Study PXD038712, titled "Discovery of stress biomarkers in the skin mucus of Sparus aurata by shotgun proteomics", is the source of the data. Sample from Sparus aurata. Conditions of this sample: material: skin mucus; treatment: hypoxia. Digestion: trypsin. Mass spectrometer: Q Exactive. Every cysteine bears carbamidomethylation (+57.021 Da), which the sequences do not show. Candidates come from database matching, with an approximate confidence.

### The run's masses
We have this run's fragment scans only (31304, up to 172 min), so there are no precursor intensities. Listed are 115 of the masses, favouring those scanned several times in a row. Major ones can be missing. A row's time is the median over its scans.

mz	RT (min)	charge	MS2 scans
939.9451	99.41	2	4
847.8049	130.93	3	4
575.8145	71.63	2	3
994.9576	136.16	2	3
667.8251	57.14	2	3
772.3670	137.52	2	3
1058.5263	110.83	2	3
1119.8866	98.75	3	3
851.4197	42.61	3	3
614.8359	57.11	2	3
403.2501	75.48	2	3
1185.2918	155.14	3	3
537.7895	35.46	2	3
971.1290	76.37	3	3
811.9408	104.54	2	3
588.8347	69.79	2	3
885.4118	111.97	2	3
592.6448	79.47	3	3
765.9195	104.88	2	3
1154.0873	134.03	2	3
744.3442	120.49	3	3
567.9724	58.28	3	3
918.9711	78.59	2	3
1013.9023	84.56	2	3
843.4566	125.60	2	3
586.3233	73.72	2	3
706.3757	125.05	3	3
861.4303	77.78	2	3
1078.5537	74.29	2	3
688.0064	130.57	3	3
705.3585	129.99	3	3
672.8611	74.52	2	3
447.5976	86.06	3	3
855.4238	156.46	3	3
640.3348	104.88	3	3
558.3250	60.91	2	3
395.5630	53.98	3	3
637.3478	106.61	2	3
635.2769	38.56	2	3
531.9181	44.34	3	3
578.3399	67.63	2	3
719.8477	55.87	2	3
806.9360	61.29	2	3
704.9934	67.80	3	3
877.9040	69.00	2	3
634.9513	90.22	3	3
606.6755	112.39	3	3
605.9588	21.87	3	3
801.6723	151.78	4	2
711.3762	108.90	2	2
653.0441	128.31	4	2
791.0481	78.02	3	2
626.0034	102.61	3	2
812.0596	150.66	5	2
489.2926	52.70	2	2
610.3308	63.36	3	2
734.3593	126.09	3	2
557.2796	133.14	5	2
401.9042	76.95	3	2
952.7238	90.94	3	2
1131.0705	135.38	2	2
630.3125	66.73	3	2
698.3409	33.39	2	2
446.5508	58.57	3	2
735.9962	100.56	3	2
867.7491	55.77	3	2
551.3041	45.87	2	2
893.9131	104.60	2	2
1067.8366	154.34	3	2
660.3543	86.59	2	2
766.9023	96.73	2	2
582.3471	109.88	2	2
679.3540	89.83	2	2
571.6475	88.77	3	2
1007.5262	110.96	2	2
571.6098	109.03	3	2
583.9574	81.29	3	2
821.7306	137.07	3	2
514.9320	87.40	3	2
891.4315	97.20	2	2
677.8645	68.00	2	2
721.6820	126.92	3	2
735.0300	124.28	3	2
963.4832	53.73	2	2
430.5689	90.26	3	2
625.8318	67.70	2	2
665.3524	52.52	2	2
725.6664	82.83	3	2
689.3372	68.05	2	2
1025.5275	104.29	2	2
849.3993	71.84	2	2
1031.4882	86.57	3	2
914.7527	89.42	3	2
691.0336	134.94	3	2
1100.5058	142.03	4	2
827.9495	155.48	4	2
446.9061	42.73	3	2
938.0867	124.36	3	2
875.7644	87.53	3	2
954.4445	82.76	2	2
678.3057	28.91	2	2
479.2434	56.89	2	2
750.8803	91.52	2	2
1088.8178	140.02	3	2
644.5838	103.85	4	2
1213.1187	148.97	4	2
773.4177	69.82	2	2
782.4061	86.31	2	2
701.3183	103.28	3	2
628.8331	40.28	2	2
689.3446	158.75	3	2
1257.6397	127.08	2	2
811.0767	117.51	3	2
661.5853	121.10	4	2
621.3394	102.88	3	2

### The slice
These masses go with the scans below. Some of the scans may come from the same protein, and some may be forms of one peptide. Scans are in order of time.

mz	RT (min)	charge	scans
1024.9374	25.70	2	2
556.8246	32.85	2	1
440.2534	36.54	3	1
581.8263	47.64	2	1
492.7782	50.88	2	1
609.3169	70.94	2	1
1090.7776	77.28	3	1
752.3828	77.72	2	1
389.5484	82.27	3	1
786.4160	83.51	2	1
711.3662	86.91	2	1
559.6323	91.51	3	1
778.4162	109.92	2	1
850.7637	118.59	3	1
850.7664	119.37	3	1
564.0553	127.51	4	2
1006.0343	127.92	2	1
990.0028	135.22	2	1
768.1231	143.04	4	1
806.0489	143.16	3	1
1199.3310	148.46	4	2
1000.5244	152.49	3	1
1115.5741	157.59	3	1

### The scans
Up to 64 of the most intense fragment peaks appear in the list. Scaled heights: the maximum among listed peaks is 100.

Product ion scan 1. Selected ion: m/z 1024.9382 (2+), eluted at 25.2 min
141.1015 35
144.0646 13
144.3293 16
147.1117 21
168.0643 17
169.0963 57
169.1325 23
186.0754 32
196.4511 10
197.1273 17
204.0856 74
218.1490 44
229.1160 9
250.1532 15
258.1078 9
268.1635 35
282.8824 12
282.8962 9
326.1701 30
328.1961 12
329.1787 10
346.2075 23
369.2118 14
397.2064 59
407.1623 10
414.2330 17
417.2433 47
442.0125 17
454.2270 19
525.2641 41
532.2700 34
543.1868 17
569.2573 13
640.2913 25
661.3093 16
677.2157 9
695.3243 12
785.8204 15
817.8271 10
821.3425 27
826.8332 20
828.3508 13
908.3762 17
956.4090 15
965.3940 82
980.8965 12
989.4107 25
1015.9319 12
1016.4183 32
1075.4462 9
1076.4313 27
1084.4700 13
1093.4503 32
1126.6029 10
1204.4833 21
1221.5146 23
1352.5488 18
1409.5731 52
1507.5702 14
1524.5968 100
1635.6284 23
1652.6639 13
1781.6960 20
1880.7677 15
Ion assignments: no ion series assigned
Best candidate: no peptide assigned

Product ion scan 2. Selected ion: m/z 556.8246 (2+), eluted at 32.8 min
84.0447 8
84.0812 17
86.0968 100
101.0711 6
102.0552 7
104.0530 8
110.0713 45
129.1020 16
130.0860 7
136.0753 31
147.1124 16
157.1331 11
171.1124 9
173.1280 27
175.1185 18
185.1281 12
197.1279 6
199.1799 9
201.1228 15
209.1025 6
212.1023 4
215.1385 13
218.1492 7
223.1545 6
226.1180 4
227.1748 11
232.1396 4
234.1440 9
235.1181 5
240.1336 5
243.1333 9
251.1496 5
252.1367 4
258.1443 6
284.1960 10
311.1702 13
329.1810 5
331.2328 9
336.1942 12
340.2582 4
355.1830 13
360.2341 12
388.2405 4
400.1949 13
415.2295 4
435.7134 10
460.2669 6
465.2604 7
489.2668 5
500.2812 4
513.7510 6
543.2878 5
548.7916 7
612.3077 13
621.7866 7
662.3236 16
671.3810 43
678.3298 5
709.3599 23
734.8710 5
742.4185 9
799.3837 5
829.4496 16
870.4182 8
Ion assignments: y1+ at 147.1124 | y3+ at 360.2341 | y6+ at 671.3810 | y6++ at 336.1942 | y7+ at 742.4185 | y8+ at 829.4496 | y8++ at 415.2295 | y10++ at 500.2812 | b2+ at 171.1124 | b3+ at 284.1960 | y1-H2O+ at 129.1020 | y1-NH3+ at 130.0860 | internal GLS-H2O at 240.1336 | internal GLS at 258.1443 | internal GLSA at 329.1810 | K-NH3 immonium at 84.0812 | L/I immonium at 86.0968
Best candidate: LGLSAPVDGRK - confident
Source protein: PARP catalytic domain-containing protein (A0A671XHZ7)

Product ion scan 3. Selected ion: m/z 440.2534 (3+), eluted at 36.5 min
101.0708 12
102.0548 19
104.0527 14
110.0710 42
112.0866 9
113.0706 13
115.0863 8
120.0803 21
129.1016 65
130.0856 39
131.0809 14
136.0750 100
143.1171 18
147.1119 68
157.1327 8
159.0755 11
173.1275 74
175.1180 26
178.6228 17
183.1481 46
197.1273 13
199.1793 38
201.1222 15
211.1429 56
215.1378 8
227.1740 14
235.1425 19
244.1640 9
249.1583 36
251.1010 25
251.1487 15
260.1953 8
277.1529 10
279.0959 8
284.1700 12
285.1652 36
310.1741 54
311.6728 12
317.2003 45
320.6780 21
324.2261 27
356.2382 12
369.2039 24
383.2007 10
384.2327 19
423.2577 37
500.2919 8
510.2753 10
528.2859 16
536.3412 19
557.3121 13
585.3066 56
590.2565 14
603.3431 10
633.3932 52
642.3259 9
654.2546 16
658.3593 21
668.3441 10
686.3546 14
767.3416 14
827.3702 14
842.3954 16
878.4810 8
Ion assignments: y1+ at 147.1119 | y2+ at 310.1741 | y3+ at 423.2577 | y4+ at 536.3412 | y5+ at 633.3932 | y5++ at 317.2003 | b2+ at 285.1652 | b3+ at 384.2327 | b5+ at 528.2859 | b6+ at 585.3066 | b7+ at 686.3546 | y1-H2O+ at 129.1016 | y1-NH3+ at 130.0856 | b5-H2O+ at 510.2753 | b7-H2O+ at 668.3441 | b8-H2O++ at 383.2007 | a3+ at 356.2382 | a5+ at 500.2919 | a6+ at 557.3121 | a7+ at 658.3593 | internal PII at 324.2261 | Q immonium at 101.0708 | R-NH3 immonium at 112.0866 | Y immonium at 136.0750
Best candidate: RQVGSGTPIIYK - confident
Source protein: Lamin A (LMNA, A0A671W445)

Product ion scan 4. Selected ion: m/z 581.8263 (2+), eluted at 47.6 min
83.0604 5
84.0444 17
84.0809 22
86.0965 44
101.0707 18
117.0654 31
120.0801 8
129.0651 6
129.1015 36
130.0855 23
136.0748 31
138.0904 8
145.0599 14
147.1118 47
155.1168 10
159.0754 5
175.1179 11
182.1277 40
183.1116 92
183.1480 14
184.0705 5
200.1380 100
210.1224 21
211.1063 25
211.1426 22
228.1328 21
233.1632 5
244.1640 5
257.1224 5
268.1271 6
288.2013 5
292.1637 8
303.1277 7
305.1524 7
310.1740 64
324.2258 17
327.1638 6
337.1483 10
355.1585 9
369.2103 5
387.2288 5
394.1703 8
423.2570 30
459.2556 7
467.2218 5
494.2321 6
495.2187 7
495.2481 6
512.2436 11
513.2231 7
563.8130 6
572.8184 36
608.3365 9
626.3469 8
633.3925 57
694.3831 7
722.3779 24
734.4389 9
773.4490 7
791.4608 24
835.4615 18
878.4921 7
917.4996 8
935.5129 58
Relative to scan 3, the neutral mass is about 156.10 Da lighter. Shared peaks include scan 3's y1+, y2+, y3+ and y5+. Moved by the same mass: that scan's b3+ to 228.1328 (b2+ here).
Ion assignments: y1+ at 147.1118 | y2+ at 310.1740 | y3+ at 423.2570 | y5+ at 633.3925 | y6+ at 734.4389 | y7+ at 791.4608 | y8+ at 878.4921 | y9+ at 935.5129 | b2+ at 228.1328 | y1-H2O+ at 129.1015 | y1-NH3+ at 130.0855 | y2-H2O+ at 292.1637 | y7-H2O+ at 773.4490 | y7-H2O++ at 387.2288 | y9-H2O+ at 917.4996 | y9-H2O++ at 459.2556 | b2-H2O+ at 210.1224 | b2-NH3+ at 211.1063 | b3-NH3+ at 268.1271 | b4-NH3+ at 355.1585 | b6-H2O+ at 512.2436 | b6-NH3+ at 513.2231 | b8-H2O+ at 722.3779 | b9-H2O+ at 835.4615 | a1+ at 101.0707 | a2+ at 200.1380 | p-H2O++ at 572.8184 | internal GS-CO at 117.0654 | internal GS at 145.0599 | internal GT at 159.0754 | internal PI-CO at 183.1480 | internal PI at 211.1426 | internal GSGT at 303.1277 | internal PII at 324.2258 | internal GTPI at 369.2103 | Q-NH3 immonium at 84.0444 | K-NH3 immonium at 84.0809 | L/I immonium at 86.0965 | Y immonium at 136.0748
Best candidate: QVGSGTPIIYK - confident
Source protein: Lamin A (LMNA, A0A671W445)

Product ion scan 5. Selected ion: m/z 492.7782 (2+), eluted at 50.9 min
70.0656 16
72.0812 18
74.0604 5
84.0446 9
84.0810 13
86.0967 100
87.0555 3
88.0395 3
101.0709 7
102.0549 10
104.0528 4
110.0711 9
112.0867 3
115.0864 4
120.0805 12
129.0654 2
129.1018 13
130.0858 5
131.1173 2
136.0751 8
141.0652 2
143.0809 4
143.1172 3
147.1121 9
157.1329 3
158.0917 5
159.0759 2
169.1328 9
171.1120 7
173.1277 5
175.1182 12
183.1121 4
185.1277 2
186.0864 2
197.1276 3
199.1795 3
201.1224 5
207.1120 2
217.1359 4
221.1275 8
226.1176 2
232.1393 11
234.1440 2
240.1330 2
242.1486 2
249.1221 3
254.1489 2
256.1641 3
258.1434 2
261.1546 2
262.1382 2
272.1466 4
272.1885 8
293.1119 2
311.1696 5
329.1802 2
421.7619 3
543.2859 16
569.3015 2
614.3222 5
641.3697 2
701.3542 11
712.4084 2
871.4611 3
Compared with scan 2, the neutral mass is about 128.09 Da lighter. The peaks in common include that scan's b2+. Shifted by that mass, divided by the ion's charge: scan 2's y3+ to 232.1393 (y2+ here), y6+ to 543.2859 (y5+ here), y6++ to 272.1466 (y5++ here), y7+ to 614.3222 (y6+ here), y8+ to 701.3542 (y7+ here).
Ion assignments: y1+ at 175.1182 | y2+ at 232.1393 | y5+ at 543.2859 | y5++ at 272.1466 | y6+ at 614.3222 | y7+ at 701.3542 | y9+ at 871.4611 | b2+ at 171.1120 | y1-NH3+ at 158.0917 | a2+ at 143.1172 | internal SA-H2O at 141.0652 | internal SA at 159.0759 | internal PV-CO at 169.1328 | internal LS-CO at 173.1277 | internal LS-H2O at 183.1121 | internal PV at 197.1276 | internal LS at 201.1224 | internal GLS-H2O at 240.1330 | internal GLS at 258.1434 | internal GLSA at 329.1802 | P immonium at 70.0656 | V immonium at 72.0812 | L/I immonium at 86.0967 | D immonium at 88.0395 | R-NH3 immonium at 112.0867
Best candidate: LGLSAPVDGR - confident
Source protein: PARP catalytic domain-containing protein (A0A671XHZ7)

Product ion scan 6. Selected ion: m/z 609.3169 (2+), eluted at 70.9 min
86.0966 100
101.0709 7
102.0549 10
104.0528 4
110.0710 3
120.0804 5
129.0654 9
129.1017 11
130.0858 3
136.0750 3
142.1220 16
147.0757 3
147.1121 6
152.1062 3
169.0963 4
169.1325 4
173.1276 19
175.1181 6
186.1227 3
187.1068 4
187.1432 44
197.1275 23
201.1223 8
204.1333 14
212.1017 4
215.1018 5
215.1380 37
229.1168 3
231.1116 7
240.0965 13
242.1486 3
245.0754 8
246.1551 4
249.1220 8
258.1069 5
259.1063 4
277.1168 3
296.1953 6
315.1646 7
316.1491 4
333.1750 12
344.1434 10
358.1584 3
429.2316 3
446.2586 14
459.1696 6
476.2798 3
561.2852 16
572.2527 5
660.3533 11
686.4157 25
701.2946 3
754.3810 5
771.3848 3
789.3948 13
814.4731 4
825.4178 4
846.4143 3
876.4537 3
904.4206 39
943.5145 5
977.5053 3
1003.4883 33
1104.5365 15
Ion assignments: y1+ at 147.1121 | y2+ at 204.1333 | y3+ at 333.1750 | y4+ at 446.2586 | y5+ at 561.2852 | y6+ at 660.3533 | y7+ at 789.3948 | y8+ at 904.4206 | y9+ at 1003.4883 | y10+ at 1104.5365 | b2+ at 215.1380 | b4+ at 429.2316 | y1-H2O+ at 129.1017 | y1-NH3+ at 130.0858 | y2-H2O+ at 186.1227 | y2-NH3+ at 187.1068 | y3-H2O+ at 315.1646 | y3-NH3+ at 316.1491 | y7-H2O+ at 771.3848 | b2-H2O+ at 197.1275 | b3-H2O+ at 296.1953 | a2+ at 187.1432 | internal TV-CO at 173.1276 | internal TV at 201.1223 | internal VD at 215.1018 | internal EV at 229.1168 | internal DE at 245.0754 | internal VDE at 344.1434 | internal DLE at 358.1584 | internal DEVD at 459.1696 | L/I immonium at 86.0966 | E immonium at 102.0549
Best candidate: ITVDEVDLEGK - confident
Source protein: Lamin A (LMNA, A0A671W445)

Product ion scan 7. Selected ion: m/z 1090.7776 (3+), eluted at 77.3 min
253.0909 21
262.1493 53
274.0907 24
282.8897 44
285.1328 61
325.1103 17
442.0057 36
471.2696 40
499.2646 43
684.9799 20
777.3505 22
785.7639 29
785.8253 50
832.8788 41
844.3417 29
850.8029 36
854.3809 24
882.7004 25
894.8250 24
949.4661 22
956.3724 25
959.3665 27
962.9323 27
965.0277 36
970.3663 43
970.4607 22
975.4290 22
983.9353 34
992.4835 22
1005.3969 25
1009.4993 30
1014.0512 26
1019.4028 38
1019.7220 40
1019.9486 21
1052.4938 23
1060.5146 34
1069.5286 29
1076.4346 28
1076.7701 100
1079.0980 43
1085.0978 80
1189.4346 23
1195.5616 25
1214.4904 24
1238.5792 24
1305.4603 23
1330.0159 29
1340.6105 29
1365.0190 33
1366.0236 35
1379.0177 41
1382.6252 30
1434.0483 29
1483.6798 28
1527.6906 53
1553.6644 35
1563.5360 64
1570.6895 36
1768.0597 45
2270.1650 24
Ion assignments: y2+ at 262.1493 | y8+ at 1052.4938 | y10+ at 1238.5792 | y12+ at 1382.6252 | y13+ at 1483.6798 | y14+ at 1570.6895 | y15++ at 854.3809 | y18++ at 983.9353 | y26+++ at 970.3663 | b4+ at 499.2646 | b7+ at 844.3417 | b8+ at 959.3665 | b10+ at 1189.4346 | b14+ at 1563.5360 | b15++ at 850.8029 | y14-NH3+ at 1553.6644 | y14-NH3++ at 777.3505 | y18-NH3++ at 975.4290 | a4+ at 471.2696 | p-NH3+++ at 1085.0978
Best candidate: TLFHDDDDDDDMGAHSTSGADNEYNLR[Deamidated]SR - probable
Source protein: Lamin A (LMNA, A0A671W445)

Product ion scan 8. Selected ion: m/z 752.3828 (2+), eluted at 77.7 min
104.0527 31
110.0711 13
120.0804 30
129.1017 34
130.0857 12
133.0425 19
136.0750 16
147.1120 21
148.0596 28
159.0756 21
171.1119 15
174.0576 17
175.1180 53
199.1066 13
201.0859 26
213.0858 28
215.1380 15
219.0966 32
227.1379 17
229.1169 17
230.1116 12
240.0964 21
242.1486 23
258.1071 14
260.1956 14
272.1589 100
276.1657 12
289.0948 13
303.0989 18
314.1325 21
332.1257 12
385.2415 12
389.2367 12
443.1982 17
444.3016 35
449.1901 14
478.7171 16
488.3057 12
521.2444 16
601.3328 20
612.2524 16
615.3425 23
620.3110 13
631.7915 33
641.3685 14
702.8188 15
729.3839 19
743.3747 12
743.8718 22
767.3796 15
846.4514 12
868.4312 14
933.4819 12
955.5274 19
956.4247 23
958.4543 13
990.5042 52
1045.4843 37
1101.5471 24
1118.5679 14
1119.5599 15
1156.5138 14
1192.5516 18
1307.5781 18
Ion assignments: y1+ at 175.1180 | y3+ at 444.3016 | y10++ at 601.3328 | b1+ at 174.0576 | b2+ at 303.0989 | y5-NH3+ at 641.3685 | y8-NH3+ at 955.5274 | p-H2O++ at 743.3747 | p-NH3++ at 743.8718 | M immonium at 104.0527
Best candidate: [Acetyl]-METQSQVVDRLR - likely; VATNQPLAMTCGLK - unlikely
The fragments do not clearly separate these candidates.
Source protein: Aldehyde dehydrogenase (ALDH3B2, A0A671U6F0), if the peptide is right
Likely also present: TGLIQGSGTAEVELK, charge 2, m/z 751.90; its peaks: y1+ at 147.1120 | b2+ at 159.0756 | y2+ at 260.1956 | b3+ at 272.1589 | b4+ at 385.2415 | y3+ at 389.2367 | y4+ at 488.3057 | y8+ at 846.4514 | y9+ at 933.4819 | y10+ at 990.5042 | y11+ at 1118.5679

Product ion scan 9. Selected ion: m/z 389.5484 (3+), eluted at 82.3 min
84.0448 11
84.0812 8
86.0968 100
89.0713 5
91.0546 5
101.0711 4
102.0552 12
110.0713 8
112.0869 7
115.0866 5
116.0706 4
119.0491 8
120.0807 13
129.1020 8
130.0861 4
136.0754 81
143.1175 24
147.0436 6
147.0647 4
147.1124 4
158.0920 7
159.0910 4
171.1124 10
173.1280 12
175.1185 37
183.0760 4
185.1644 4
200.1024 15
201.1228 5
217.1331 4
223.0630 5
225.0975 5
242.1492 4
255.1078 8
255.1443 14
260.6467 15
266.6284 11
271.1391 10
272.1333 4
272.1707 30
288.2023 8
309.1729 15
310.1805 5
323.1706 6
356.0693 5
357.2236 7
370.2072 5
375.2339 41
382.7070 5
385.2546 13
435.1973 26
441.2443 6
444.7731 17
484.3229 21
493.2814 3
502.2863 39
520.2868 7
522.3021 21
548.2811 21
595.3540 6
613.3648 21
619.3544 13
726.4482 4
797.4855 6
Ion assignments: y1+ at 175.1185 | y2+ at 288.2023 | y3+ at 375.2339 | y4+ at 522.3021 | y5+ at 619.3544 | y5++ at 310.1805 | y7++ at 444.7731 | y8++ at 502.2863 | b3+ at 435.1973 | b4+ at 548.2811 | b5++ at 323.1706 | y1-NH3+ at 158.0920 | y3-H2O+ at 357.2236 | y8-H2O++ at 493.2814 | a4+ at 520.2868 | internal SI-CO at 173.1280 | internal SI at 201.1228 | internal DR at 272.1333 | L/I immonium at 86.0968 | R-NH3 immonium at 112.0869 | F immonium at 120.0807 | Y immonium at 136.0754
Best candidate: YDRLPFSIR - confident
Source protein: Cytoplasmic aconitate hydratase (ACO1, A0A671UBD4)

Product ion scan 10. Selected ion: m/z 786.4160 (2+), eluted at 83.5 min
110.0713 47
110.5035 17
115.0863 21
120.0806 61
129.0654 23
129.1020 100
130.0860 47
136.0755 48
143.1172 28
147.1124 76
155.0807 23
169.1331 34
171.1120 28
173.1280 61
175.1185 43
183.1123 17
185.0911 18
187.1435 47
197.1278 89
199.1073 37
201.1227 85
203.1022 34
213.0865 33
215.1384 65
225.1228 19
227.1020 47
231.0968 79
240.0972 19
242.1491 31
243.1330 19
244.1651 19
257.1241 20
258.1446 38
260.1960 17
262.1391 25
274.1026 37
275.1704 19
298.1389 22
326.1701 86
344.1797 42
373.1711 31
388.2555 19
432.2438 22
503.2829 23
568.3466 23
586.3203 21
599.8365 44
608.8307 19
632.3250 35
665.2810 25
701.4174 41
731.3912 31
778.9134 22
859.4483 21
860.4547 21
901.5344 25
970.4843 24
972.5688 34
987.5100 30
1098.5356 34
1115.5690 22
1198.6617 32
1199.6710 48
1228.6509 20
Ion assignments: y1+ at 147.1124 | y2+ at 275.1704 | y3+ at 388.2555 | y4+ at 503.2829 | y5+ at 632.3250 | y6+ at 731.3912 | y7+ at 859.4483 | y8+ at 987.5100 | y9+ at 1115.5690 | y10+ at 1228.6509 | b2+ at 215.1384 | b3+ at 344.1797 | y1-H2O+ at 129.1020 | y1-NH3+ at 130.0860 | y2-NH3+ at 258.1446 | y8-NH3+ at 970.4843 | y9-NH3+ at 1098.5356 | b2-H2O+ at 197.1278 | b3-H2O+ at 326.1701 | a2+ at 187.1435 | y7+ isotope at 860.4547
Best candidate: ITELQQQVEDLQK - confident
Source protein: Hook microtubule-tethering protein 1 (HOOK1, A0A671VY13)

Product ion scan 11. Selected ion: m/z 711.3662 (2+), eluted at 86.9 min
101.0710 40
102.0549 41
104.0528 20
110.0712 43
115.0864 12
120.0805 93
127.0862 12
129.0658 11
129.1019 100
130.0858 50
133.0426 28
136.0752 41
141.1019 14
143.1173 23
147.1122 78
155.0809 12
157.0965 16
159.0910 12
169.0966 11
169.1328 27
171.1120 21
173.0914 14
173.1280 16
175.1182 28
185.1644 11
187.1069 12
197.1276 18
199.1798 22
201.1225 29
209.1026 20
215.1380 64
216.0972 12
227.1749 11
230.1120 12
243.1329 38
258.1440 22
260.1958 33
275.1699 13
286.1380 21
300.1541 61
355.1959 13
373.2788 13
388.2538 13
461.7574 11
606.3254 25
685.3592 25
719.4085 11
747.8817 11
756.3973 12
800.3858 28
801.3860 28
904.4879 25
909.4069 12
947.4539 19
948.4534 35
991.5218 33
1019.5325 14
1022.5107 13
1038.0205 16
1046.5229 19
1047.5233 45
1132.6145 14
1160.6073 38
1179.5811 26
Ion assignments: y1+ at 147.1122 | y2+ at 275.1699 | y3+ at 388.2538 | y5+ at 606.3254 | y6+ at 719.4085 | y8+ at 904.4879 | y9+ at 991.5218 | y11+ at 1179.5811 | b2+ at 243.1329 | b3+ at 300.1541 | y1-H2O+ at 129.1019 | y1-NH3+ at 130.0858 | y2-NH3+ at 258.1440 | a2+ at 215.1380 | Q immonium at 101.0710 | E immonium at 102.0549 | M immonium at 104.0528
Best candidate: LEGMSGQLSMLQK - probable
Source protein: Lamin A (LMNA, A0A671W445)

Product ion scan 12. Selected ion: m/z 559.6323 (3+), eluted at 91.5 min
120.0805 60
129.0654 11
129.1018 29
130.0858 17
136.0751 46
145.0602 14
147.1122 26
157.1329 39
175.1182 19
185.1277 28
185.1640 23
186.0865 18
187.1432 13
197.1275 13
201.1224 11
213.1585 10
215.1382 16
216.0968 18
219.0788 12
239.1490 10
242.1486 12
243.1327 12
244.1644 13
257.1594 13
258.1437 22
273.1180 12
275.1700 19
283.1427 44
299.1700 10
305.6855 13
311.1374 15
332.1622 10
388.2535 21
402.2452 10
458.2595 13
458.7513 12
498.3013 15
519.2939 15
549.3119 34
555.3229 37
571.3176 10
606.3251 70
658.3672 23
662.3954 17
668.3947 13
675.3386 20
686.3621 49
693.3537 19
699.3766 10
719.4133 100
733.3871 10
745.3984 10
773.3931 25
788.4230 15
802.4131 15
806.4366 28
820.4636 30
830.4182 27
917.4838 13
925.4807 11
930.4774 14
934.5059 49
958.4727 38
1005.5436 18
Compared with scan 11, this peptide measures about 255.16 Da heavier. Shared peaks include scan 11's y1+, y2+, y3+, y5+ and y6+. Moved by the same mass: scan 11's b2+ to 498.3013 (b4+ here), b3+ to 555.3229 (b5+ here).
Ion assignments: y1+ at 147.1122 | y2+ at 275.1700 | y3+ at 388.2535 | y4+ at 519.2939 | y5+ at 606.3251 | y6+ at 719.4133 | b4+ at 498.3013 | b5+ at 555.3229 | b6+ at 686.3621 | b7+ at 773.3931 | b8+ at 830.4182 | b9+ at 958.4727 | y1-H2O+ at 129.1018 | y1-NH3+ at 130.0858 | y2-H2O+ at 257.1594 | y2-NH3+ at 258.1437 | b2-NH3+ at 239.1490 | b2-NH3++ at 120.0805 | a6+ at 658.3672 | a7+ at 745.3984 | a9+ at 930.4774 | internal SG at 145.0602 | internal GQ at 186.0865 | internal LS at 201.1224 | internal LE-CO at 215.1382 | internal MS at 219.0788 | internal QL at 242.1486 | internal LE at 243.1327 | internal SGQ at 273.1180 | internal LSM at 332.1622
Best candidate: VRLEGMSGQLSMLQK - confident
Source protein: Lamin A (LMNA, A0A671W445)
Likely also present: LANTGLFNLR, charge 2, m/z 559.82; its peaks: y1+ at 175.1182 | b2+ at 185.1277 | b3+ at 299.1700 | y3+ at 402.2452 | y4+ at 549.3119 | y5+ at 662.3954 | y7+ at 820.4636 | y8+ at 934.5059 | y9+ at 1005.5436

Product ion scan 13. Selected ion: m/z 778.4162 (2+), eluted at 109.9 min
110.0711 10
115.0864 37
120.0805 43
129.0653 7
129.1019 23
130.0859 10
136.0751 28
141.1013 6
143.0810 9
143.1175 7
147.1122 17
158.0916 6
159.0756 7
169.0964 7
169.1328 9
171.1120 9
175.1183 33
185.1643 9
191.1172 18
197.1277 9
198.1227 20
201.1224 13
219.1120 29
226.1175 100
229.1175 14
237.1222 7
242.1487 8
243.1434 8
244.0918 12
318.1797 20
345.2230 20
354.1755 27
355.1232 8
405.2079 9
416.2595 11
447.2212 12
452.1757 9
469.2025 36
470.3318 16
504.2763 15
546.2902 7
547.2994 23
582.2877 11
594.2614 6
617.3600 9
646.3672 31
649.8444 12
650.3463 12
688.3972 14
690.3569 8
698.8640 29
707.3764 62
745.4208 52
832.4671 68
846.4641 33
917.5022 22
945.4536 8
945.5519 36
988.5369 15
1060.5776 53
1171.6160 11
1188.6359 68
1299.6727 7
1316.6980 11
Ion assignments: y1+ at 175.1183 | y3+ at 345.2230 | y4+ at 416.2595 | y5+ at 547.2994 | y6+ at 646.3672 | y8+ at 832.4671 | y9+ at 945.5519 | y10+ at 1060.5776 | y11+ at 1188.6359 | y12+ at 1316.6980 | y13++ at 707.3764 | b2+ at 143.0810 | y1-NH3+ at 158.0916 | y11-NH3+ at 1171.6160 | y12-NH3+ at 1299.6727 | y12-H2O++ at 649.8444 | y13-NH3++ at 698.8640 | a2+ at 115.0864 | internal AG at 129.0653 | internal AP-CO at 141.1013 | internal GI-CO at 143.1175 | internal AP at 169.0964 | internal GI at 171.1120 | internal PQ-CO at 198.1227 | internal LS at 201.1224 | internal PQ at 226.1175 | internal DL at 229.1175 | internal AGI at 242.1487 | internal QD at 244.0918 | internal PQQ at 354.1755 | internal PQQD at 469.2025 | internal PQQDL at 582.2877 | y12-H2O++ isotope at 650.3463
Best candidate: AAPQQDLSVVMAGIR - confident
Source protein: Keratin, type I cytoskeletal 13-like (LOC115576000, A0A671WK39) (or a close relative)

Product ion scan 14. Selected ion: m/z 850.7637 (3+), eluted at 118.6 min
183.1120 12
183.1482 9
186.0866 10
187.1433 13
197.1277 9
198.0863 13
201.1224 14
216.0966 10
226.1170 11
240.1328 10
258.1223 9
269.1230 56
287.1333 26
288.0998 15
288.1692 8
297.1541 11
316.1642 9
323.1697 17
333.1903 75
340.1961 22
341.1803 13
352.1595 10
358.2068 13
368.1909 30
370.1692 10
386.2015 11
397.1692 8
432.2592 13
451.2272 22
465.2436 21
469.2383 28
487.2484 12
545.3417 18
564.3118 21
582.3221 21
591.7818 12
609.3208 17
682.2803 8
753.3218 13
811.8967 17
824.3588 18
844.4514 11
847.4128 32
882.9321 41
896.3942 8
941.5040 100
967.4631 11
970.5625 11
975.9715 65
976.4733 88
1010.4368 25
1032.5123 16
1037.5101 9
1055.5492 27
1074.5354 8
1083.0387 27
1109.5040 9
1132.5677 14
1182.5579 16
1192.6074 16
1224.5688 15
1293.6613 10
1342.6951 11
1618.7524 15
Ion assignments: y2+ at 333.1903 | y3+ at 432.2592 | y4+ at 545.3417 | y7+ at 844.4514 | y8+ at 941.5040 | y9+ at 1055.5492 | y10+ at 1192.6074 | y11+ at 1293.6613 | y15++ at 811.8967 | y16++ at 847.4128 | y17++ at 882.9321 | y18++ at 975.9715 | y19++ at 1032.5123 | y20++ at 1083.0387 | y21++ at 1132.5677 | b3+ at 186.0866 | b4+ at 287.1333 | b5+ at 386.2015 | b6+ at 487.2484 | y2-NH3+ at 316.1642 | y18-NH3++ at 967.4631 | b4-H2O+ at 269.1230 | b5-H2O+ at 368.1909 | b6-H2O+ at 469.2383 | b7-H2O+ at 582.3221 | a5+ at 358.2068 | internal TV-H2O at 183.1120 | internal GGT-H2O at 198.0863 | internal TV at 201.1224 | internal GGT at 216.0966 | internal WA at 258.1223 | internal PPSD at 397.1692 | internal PPSDLV at 609.3208 | y18++ isotope at 976.4733
Best candidate: AGGTVTIWAASGNATHNPPSDLVWK - confident
Source protein: Lamin A (LMNA, A0A671W445)

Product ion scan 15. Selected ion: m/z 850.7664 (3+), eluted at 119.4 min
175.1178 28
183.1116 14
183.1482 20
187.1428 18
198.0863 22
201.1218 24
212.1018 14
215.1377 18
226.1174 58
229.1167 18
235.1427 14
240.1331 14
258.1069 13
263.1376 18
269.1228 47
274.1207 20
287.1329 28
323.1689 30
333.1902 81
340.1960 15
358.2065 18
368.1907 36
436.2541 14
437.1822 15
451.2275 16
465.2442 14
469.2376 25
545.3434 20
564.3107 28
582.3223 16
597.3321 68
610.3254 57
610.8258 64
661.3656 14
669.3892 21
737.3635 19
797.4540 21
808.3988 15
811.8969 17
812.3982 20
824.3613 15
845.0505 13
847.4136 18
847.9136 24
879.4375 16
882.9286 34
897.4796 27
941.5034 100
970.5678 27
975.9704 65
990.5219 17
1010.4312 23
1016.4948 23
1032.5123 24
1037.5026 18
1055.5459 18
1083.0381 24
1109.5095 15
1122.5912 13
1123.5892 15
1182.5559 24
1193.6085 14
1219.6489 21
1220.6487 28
Same precursor as scan 14. The peaks in common include scan 14's y8+, y9+, y15++, y16++, y17++, y18++, y19++ and y20++.
Ion assignments: y2+ at 333.1902 | y4+ at 545.3434 | y8+ at 941.5034 | y9+ at 1055.5459 | y15++ at 811.8969 | y16++ at 847.4136 | y17++ at 882.9286 | y18++ at 975.9704 | y19++ at 1032.5123 | y20++ at 1083.0381 | b4+ at 287.1329 | b4-H2O+ at 269.1228 | b5-H2O+ at 368.1907 | b6-H2O+ at 469.2376 | b7-H2O+ at 582.3223 | y15++ isotope at 812.3982 | y16++ isotope at 847.9136
Best candidate: AGGTVTIWAASGNATHNPPSDLVWK - probable
Source protein: Lamin A (LMNA, A0A671W445)

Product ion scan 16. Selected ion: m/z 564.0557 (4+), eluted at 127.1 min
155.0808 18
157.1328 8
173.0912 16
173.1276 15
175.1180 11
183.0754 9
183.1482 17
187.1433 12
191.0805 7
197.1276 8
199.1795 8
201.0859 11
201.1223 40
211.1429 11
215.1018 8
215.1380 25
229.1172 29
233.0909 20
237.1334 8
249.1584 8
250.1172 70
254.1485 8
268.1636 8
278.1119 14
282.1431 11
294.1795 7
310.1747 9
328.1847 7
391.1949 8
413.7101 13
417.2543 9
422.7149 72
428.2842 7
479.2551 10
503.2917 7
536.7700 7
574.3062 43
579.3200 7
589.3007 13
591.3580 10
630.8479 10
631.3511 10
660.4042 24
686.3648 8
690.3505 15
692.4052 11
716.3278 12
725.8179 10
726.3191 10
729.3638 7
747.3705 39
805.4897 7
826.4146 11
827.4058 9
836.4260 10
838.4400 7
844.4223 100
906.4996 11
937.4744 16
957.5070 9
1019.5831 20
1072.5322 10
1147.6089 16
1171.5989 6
Ion assignments: y3+ at 417.2543 | y5+ at 589.3007 | y6+ at 690.3505 | y7+ at 747.3705 | y8+ at 844.4223 | y8++ at 422.7149 | y8+++ at 282.1431 | y9+ at 957.5070 | y9++ at 479.2551 | y10+ at 1072.5322 | y10++ at 536.7700 | y11+ at 1171.5989 | b2+ at 278.1119 | b3+ at 391.1949 | y7-H2O+ at 729.3638 | y8-H2O+ at 826.4146 | y8-H2O++ at 413.7101 | a2+ at 250.1172 | internal PG at 155.0808 | internal VT-CO at 173.1276 | internal LP-CO at 183.1482 | internal TI-CO at 187.1433 | internal TI-H2O at 197.1276 | internal VT at 201.1223 | internal LP at 211.1429 | internal VD at 215.1018 | internal TI at 215.1380 | internal DL at 229.1172 | internal HV at 237.1334 | internal LPG at 268.1636 | internal IVD at 328.1847
Best candidate: NYLLQHVTIVDLPGTGDRNK - confident
Source protein: Nuclear GTPase SLIP-GC-like (LOC115575308, A0A671Y207)

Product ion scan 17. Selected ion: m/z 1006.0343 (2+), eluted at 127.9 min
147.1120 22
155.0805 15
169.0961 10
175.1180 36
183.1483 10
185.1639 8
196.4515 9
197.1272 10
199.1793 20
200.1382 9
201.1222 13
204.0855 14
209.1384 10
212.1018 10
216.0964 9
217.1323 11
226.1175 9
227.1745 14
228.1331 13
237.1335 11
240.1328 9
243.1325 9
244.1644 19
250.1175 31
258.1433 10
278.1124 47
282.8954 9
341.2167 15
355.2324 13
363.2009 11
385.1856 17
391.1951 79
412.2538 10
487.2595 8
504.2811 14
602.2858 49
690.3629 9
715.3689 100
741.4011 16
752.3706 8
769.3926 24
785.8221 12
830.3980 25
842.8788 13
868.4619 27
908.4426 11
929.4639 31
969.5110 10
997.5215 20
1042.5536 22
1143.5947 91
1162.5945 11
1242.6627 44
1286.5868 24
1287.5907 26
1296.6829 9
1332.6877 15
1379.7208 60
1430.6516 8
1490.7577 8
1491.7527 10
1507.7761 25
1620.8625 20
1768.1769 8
Against scan 16, the neutral mass is about 242.14 Da lighter. Recurring here: that scan's b2+ and b3+. Shifted by that mass: that scan's y3+ to 175.1180 (y1+ here), y8+ to 602.2858 (y6+ here), y9+ to 715.3689 (y7+ here), y10+ to 830.3980 (y8+ here), y11+ to 929.4639 (y9+ here).
Ion assignments: y1+ at 175.1180 | y6+ at 602.2858 | y7+ at 715.3689 | y8+ at 830.3980 | y9+ at 929.4639 | y10+ at 1042.5536 | y11+ at 1143.5947 | y12+ at 1242.6627 | y13+ at 1379.7208 | y13++ at 690.3629 | y14+ at 1507.7761 | y15+ at 1620.8625 | b2+ at 278.1124 | b3+ at 391.1951 | b4+ at 504.2811 | b6+ at 769.3926 | b7+ at 868.4619 | b8+ at 969.5110 | b11+ at 1296.6829 | y14-NH3+ at 1490.7577 | b6-NH3+ at 752.3706 | a2+ at 250.1175 | a3+ at 363.2009 | a6+ at 741.4011 | p-NH3++ at 997.5215 | internal PG at 155.0805 | internal LL-CO at 199.1793 | internal VT at 201.1222 | internal HV-CO at 209.1384 | internal GTG at 216.0964 | internal LL at 227.1745 | internal HV at 237.1335 | internal LLQ at 355.2324 | y14-NH3+ isotope at 1491.7527
Best candidate: NYLLQHVTIVDLPGTGDR - confident
Source protein: Nuclear GTPase SLIP-GC-like (LOC115575308, A0A671Y207)

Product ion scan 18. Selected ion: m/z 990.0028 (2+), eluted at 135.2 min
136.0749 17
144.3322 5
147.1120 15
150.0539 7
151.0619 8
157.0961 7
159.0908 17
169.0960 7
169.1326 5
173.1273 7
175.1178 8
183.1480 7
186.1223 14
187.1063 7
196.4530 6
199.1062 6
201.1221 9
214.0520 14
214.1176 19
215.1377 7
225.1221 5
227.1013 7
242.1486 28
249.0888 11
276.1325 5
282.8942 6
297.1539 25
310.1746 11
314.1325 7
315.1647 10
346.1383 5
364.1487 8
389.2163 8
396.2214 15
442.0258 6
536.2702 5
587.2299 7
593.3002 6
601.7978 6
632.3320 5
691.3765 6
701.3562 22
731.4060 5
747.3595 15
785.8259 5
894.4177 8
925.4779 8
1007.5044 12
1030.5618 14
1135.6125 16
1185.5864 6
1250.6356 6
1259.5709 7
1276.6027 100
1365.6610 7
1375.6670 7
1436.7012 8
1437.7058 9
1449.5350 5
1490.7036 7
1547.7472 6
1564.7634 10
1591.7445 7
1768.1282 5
Ion assignments: y1+ at 175.1178 | y5+ at 632.3320 | y6+ at 731.4060 | y8+ at 1030.5618 | y13+ at 1564.7634 | b2+ at 187.1063 | y13-NH3+ at 1547.7472 | b2-H2O+ at 169.0960 | W immonium at 159.0908
Best candidate: SVVESCSTVWIVTELNR - probable
Source protein: Nuclear GTPase SLIP-GC-like (LOC115575308, A0A671Y207)
Likely also present: NVTVQADDPISFMQLTAK, charge 2, m/z 989.50; its peaks: y1+ at 147.1120 | b2+ at 214.1176 | b3+ at 315.1647 | y6+ at 691.3765 | y8+ at 925.4779 | y10+ at 1135.6125 | y11+ at 1250.6356 | y12+ at 1365.6610 | y13+ at 1436.7012

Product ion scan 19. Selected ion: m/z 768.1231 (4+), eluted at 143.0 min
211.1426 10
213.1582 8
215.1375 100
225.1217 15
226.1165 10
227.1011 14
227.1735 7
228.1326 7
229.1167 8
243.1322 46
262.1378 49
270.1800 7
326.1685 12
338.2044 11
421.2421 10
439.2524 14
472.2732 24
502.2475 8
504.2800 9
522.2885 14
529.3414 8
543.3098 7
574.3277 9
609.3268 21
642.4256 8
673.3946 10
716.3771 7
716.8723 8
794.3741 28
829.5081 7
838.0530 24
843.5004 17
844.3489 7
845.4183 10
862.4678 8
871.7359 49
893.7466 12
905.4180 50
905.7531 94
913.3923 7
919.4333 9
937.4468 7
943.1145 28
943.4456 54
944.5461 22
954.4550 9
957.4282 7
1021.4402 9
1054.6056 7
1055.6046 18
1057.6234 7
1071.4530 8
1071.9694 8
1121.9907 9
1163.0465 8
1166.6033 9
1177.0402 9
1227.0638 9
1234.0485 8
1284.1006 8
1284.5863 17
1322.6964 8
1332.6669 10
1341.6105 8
Ion assignments: y2+ at 262.1378 | y4+ at 472.2732 | y5+ at 543.3098 | y10++ at 609.3268 | y11+ at 1332.6669 | y12++ at 716.3771 | y14++ at 845.4183 | y20+++ at 794.3741 | y21+++ at 838.0530 | y22+++ at 871.7359 | y23+++ at 905.4180 | y24+++ at 943.1145 | b2+ at 243.1322 | b2-H2O+ at 225.1217 | b3-H2O+ at 338.2044 | b4-H2O+ at 439.2524 | a2+ at 215.1375 | internal PI at 211.1426 | internal LL at 227.1735 | internal EV at 229.1167 | internal PID at 326.1685 | y12++ isotope at 716.8723 | y23+++ isotope at 905.7531 | y24+++ isotope at 943.4456
Best candidate: ELLTTMGDRFTDEEVDELFREAPIDK - probable
Source protein: Myosin, light chain 12, genome duplicate 1 (myl12.1, A0A671TVD2)

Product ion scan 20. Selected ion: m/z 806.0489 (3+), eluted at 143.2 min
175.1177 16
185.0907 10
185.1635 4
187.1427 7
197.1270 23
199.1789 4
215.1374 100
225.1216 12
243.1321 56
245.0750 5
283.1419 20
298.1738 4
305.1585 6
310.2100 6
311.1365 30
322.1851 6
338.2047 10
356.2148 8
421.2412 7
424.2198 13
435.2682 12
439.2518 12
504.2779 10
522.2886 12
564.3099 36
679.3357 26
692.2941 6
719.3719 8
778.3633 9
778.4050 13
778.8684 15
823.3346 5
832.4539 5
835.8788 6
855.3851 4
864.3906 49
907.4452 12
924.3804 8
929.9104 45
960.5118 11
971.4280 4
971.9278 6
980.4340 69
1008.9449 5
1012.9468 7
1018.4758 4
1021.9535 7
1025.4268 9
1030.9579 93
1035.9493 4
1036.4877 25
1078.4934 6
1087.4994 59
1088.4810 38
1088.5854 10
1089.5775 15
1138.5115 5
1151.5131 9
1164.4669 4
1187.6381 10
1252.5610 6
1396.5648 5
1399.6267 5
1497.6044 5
Ion assignments: y1+ at 175.1177 | y2+ at 322.1851 | y3+ at 435.2682 | y4+ at 564.3099 | y5+ at 679.3357 | y6+ at 778.4050 | y7+ at 907.4452 | y8+ at 1036.4877 | y9+ at 1151.5131 | y10+ at 1252.5610 | y11+ at 1399.6267 | y12++ at 778.3633 | y13++ at 835.8788 | y14++ at 864.3906 | y15++ at 929.9104 | y16++ at 980.4340 | y17++ at 1030.9579 | y18++ at 1087.4994 | b2+ at 243.1321 | b3+ at 356.2148 | y2-NH3+ at 305.1585 | y8-H2O+ at 1018.4758 | y14-H2O++ at 855.3851 | y16-H2O++ at 971.4280 | y16-NH3++ at 971.9278 | y17-H2O++ at 1021.9535 | y18-H2O++ at 1078.4934 | b2-H2O+ at 225.1216 | b3-H2O+ at 338.2047 | b4-H2O+ at 439.2518 | a2+ at 215.1374 | internal DE at 245.0750 | y12++ isotope at 778.8684
Best candidate: ELLTTMGDRFTDEEVDELFR - confident
Source protein: Myosin, light chain 12, genome duplicate 1 (myl12.1, A0A671TVD2)

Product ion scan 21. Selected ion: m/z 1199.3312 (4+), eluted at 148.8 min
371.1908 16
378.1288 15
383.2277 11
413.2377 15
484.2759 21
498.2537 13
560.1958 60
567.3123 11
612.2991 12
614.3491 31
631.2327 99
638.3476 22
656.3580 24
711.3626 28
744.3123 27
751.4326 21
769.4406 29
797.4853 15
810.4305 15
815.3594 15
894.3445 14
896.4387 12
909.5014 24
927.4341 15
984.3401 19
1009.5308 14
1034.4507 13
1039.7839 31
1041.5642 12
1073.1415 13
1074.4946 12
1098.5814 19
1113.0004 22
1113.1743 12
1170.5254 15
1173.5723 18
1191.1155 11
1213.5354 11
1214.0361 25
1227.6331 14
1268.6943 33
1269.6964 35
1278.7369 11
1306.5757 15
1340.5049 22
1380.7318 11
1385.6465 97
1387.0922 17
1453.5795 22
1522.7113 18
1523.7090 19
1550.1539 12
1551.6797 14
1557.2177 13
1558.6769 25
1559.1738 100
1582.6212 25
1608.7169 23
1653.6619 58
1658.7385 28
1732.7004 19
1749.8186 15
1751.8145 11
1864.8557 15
Ion assignments: no ion series assigned
Best candidate: no confident match

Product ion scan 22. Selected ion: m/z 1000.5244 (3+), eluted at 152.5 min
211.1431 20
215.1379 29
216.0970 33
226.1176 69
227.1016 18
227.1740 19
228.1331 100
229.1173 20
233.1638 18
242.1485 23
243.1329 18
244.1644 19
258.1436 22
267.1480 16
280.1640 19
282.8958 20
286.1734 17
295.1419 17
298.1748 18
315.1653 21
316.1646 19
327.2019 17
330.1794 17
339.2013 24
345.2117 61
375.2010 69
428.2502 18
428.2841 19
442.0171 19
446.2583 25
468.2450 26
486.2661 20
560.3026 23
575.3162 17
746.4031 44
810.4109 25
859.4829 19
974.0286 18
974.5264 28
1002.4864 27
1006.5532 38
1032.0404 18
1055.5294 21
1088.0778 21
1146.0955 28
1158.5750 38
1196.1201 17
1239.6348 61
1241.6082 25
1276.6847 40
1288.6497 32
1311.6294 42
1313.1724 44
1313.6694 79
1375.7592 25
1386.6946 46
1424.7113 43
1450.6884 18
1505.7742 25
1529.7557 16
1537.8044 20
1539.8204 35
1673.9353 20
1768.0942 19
Ion assignments: y3+ at 345.2117 | y4+ at 446.2583 | y5+ at 560.3026 | y7+ at 746.4031 | y8+ at 859.4829 | y9+ at 1006.5532 | y18++ at 974.0286 | y20++ at 1088.0778 | y22++ at 1196.1201 | y23++ at 1239.6348 | y24++ at 1313.1724 | y25++ at 1386.6946 | b2+ at 228.1331 | b3+ at 375.2010 | y3-H2O+ at 327.2019 | y4-H2O+ at 428.2502 | internal VNT at 315.1653 | y18++ isotope at 974.5264 | y24++ isotope at 1313.6694
Best candidate: NLFFSTDIDSAIRDADLVFISVNTPTK - probable
Source protein: UDP-glucose 6-dehydrogenase (UGDH, A0A671TG73)

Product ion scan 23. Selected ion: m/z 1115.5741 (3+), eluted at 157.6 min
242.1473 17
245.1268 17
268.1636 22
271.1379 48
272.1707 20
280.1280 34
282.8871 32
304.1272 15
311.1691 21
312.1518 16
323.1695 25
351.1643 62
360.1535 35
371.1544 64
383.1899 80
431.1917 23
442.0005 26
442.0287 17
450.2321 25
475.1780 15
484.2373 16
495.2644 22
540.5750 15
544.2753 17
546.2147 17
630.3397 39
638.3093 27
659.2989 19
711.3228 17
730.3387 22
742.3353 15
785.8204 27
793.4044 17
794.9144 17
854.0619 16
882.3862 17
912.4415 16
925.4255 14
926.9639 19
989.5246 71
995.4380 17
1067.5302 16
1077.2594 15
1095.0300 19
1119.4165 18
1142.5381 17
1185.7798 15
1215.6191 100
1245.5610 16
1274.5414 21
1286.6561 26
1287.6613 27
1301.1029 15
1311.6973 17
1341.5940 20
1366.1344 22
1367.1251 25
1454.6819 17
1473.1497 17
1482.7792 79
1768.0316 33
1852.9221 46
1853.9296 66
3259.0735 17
Ion assignments: no ion series assigned
Best candidate: unassigned

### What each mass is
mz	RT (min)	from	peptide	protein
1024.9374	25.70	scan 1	unlabelled	-
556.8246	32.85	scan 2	LGLSAPVDGRK	PARP catalytic domain-containing protein (A0A671XHZ7)
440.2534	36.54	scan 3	RQVGSGTPIIYK	LMNA
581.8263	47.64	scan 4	QVGSGTPIIYK	LMNA
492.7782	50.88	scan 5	LGLSAPVDGR	PARP catalytic domain-containing protein (A0A671XHZ7)
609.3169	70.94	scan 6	ITVDEVDLEGK	LMNA
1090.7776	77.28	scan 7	TLFHDDDDDDDMGAHSTSGADNEYNLR[Deamidated]SR	LMNA
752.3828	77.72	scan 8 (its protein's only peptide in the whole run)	[Acetyl]-METQSQVVDRLR (uncertain)	ALDH3B2, if the peptide is right (rests on one peptide)
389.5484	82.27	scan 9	YDRLPFSIR	ACO1
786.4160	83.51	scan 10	ITELQQQVEDLQK	HOOK1
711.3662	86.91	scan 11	LEGMSGQLSMLQK	LMNA
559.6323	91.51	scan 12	VRLEGMSGQLSMLQK	LMNA
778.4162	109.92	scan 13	AAPQQDLSVVMAGIR	Keratin, type I cytoskeletal 13-like (A0A671WK39) (or a close relative)
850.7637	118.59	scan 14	AGGTVTIWAASGNATHNPPSDLVWK	LMNA
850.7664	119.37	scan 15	AGGTVTIWAASGNATHNPPSDLVWK	LMNA
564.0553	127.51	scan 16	NYLLQHVTIVDLPGTGDRNK	Nuclear GTPase SLIP-GC-like (A0A671Y207)
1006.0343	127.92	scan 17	NYLLQHVTIVDLPGTGDR	Nuclear GTPase SLIP-GC-like (A0A671Y207)
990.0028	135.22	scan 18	SVVESCSTVWIVTELNR	Nuclear GTPase SLIP-GC-like (A0A671Y207)
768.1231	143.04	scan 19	ELLTTMGDRFTDEEVDELFREAPIDK	myl12.1
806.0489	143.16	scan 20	ELLTTMGDRFTDEEVDELFR	myl12.1
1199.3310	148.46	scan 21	unlabelled	-
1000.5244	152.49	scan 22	NLFFSTDIDSAIRDADLVFISVNTPTK	UGDH
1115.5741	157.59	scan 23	unlabelled	-

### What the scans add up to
- Scans 2 and 5: 2 peptides of PARP catalytic domain-containing protein (A0A671XHZ7). These scans cover residues 19-29 of its 168 residues.
- Scans 3, 4, 6, 7, 11, 12, 14 and 15: 7 peptides of Lamin A (LMNA, A0A671W445). These scans cover residues 290-304, 466-476, 497-508, 517-541 and 572-600 of its 651 residues.
- Scans 16, 17 and 18: 3 peptides of Nuclear GTPase SLIP-GC-like (LOC115575308, A0A671Y207). These scans cover residues 353-372 and 380-396 of its 836 residues.
- Scans 19 and 20: 2 peptides of Myosin, light chain 12, genome duplicate 1 (myl12.1, A0A671TVD2). These scans cover residues 125-150 of its 172 residues.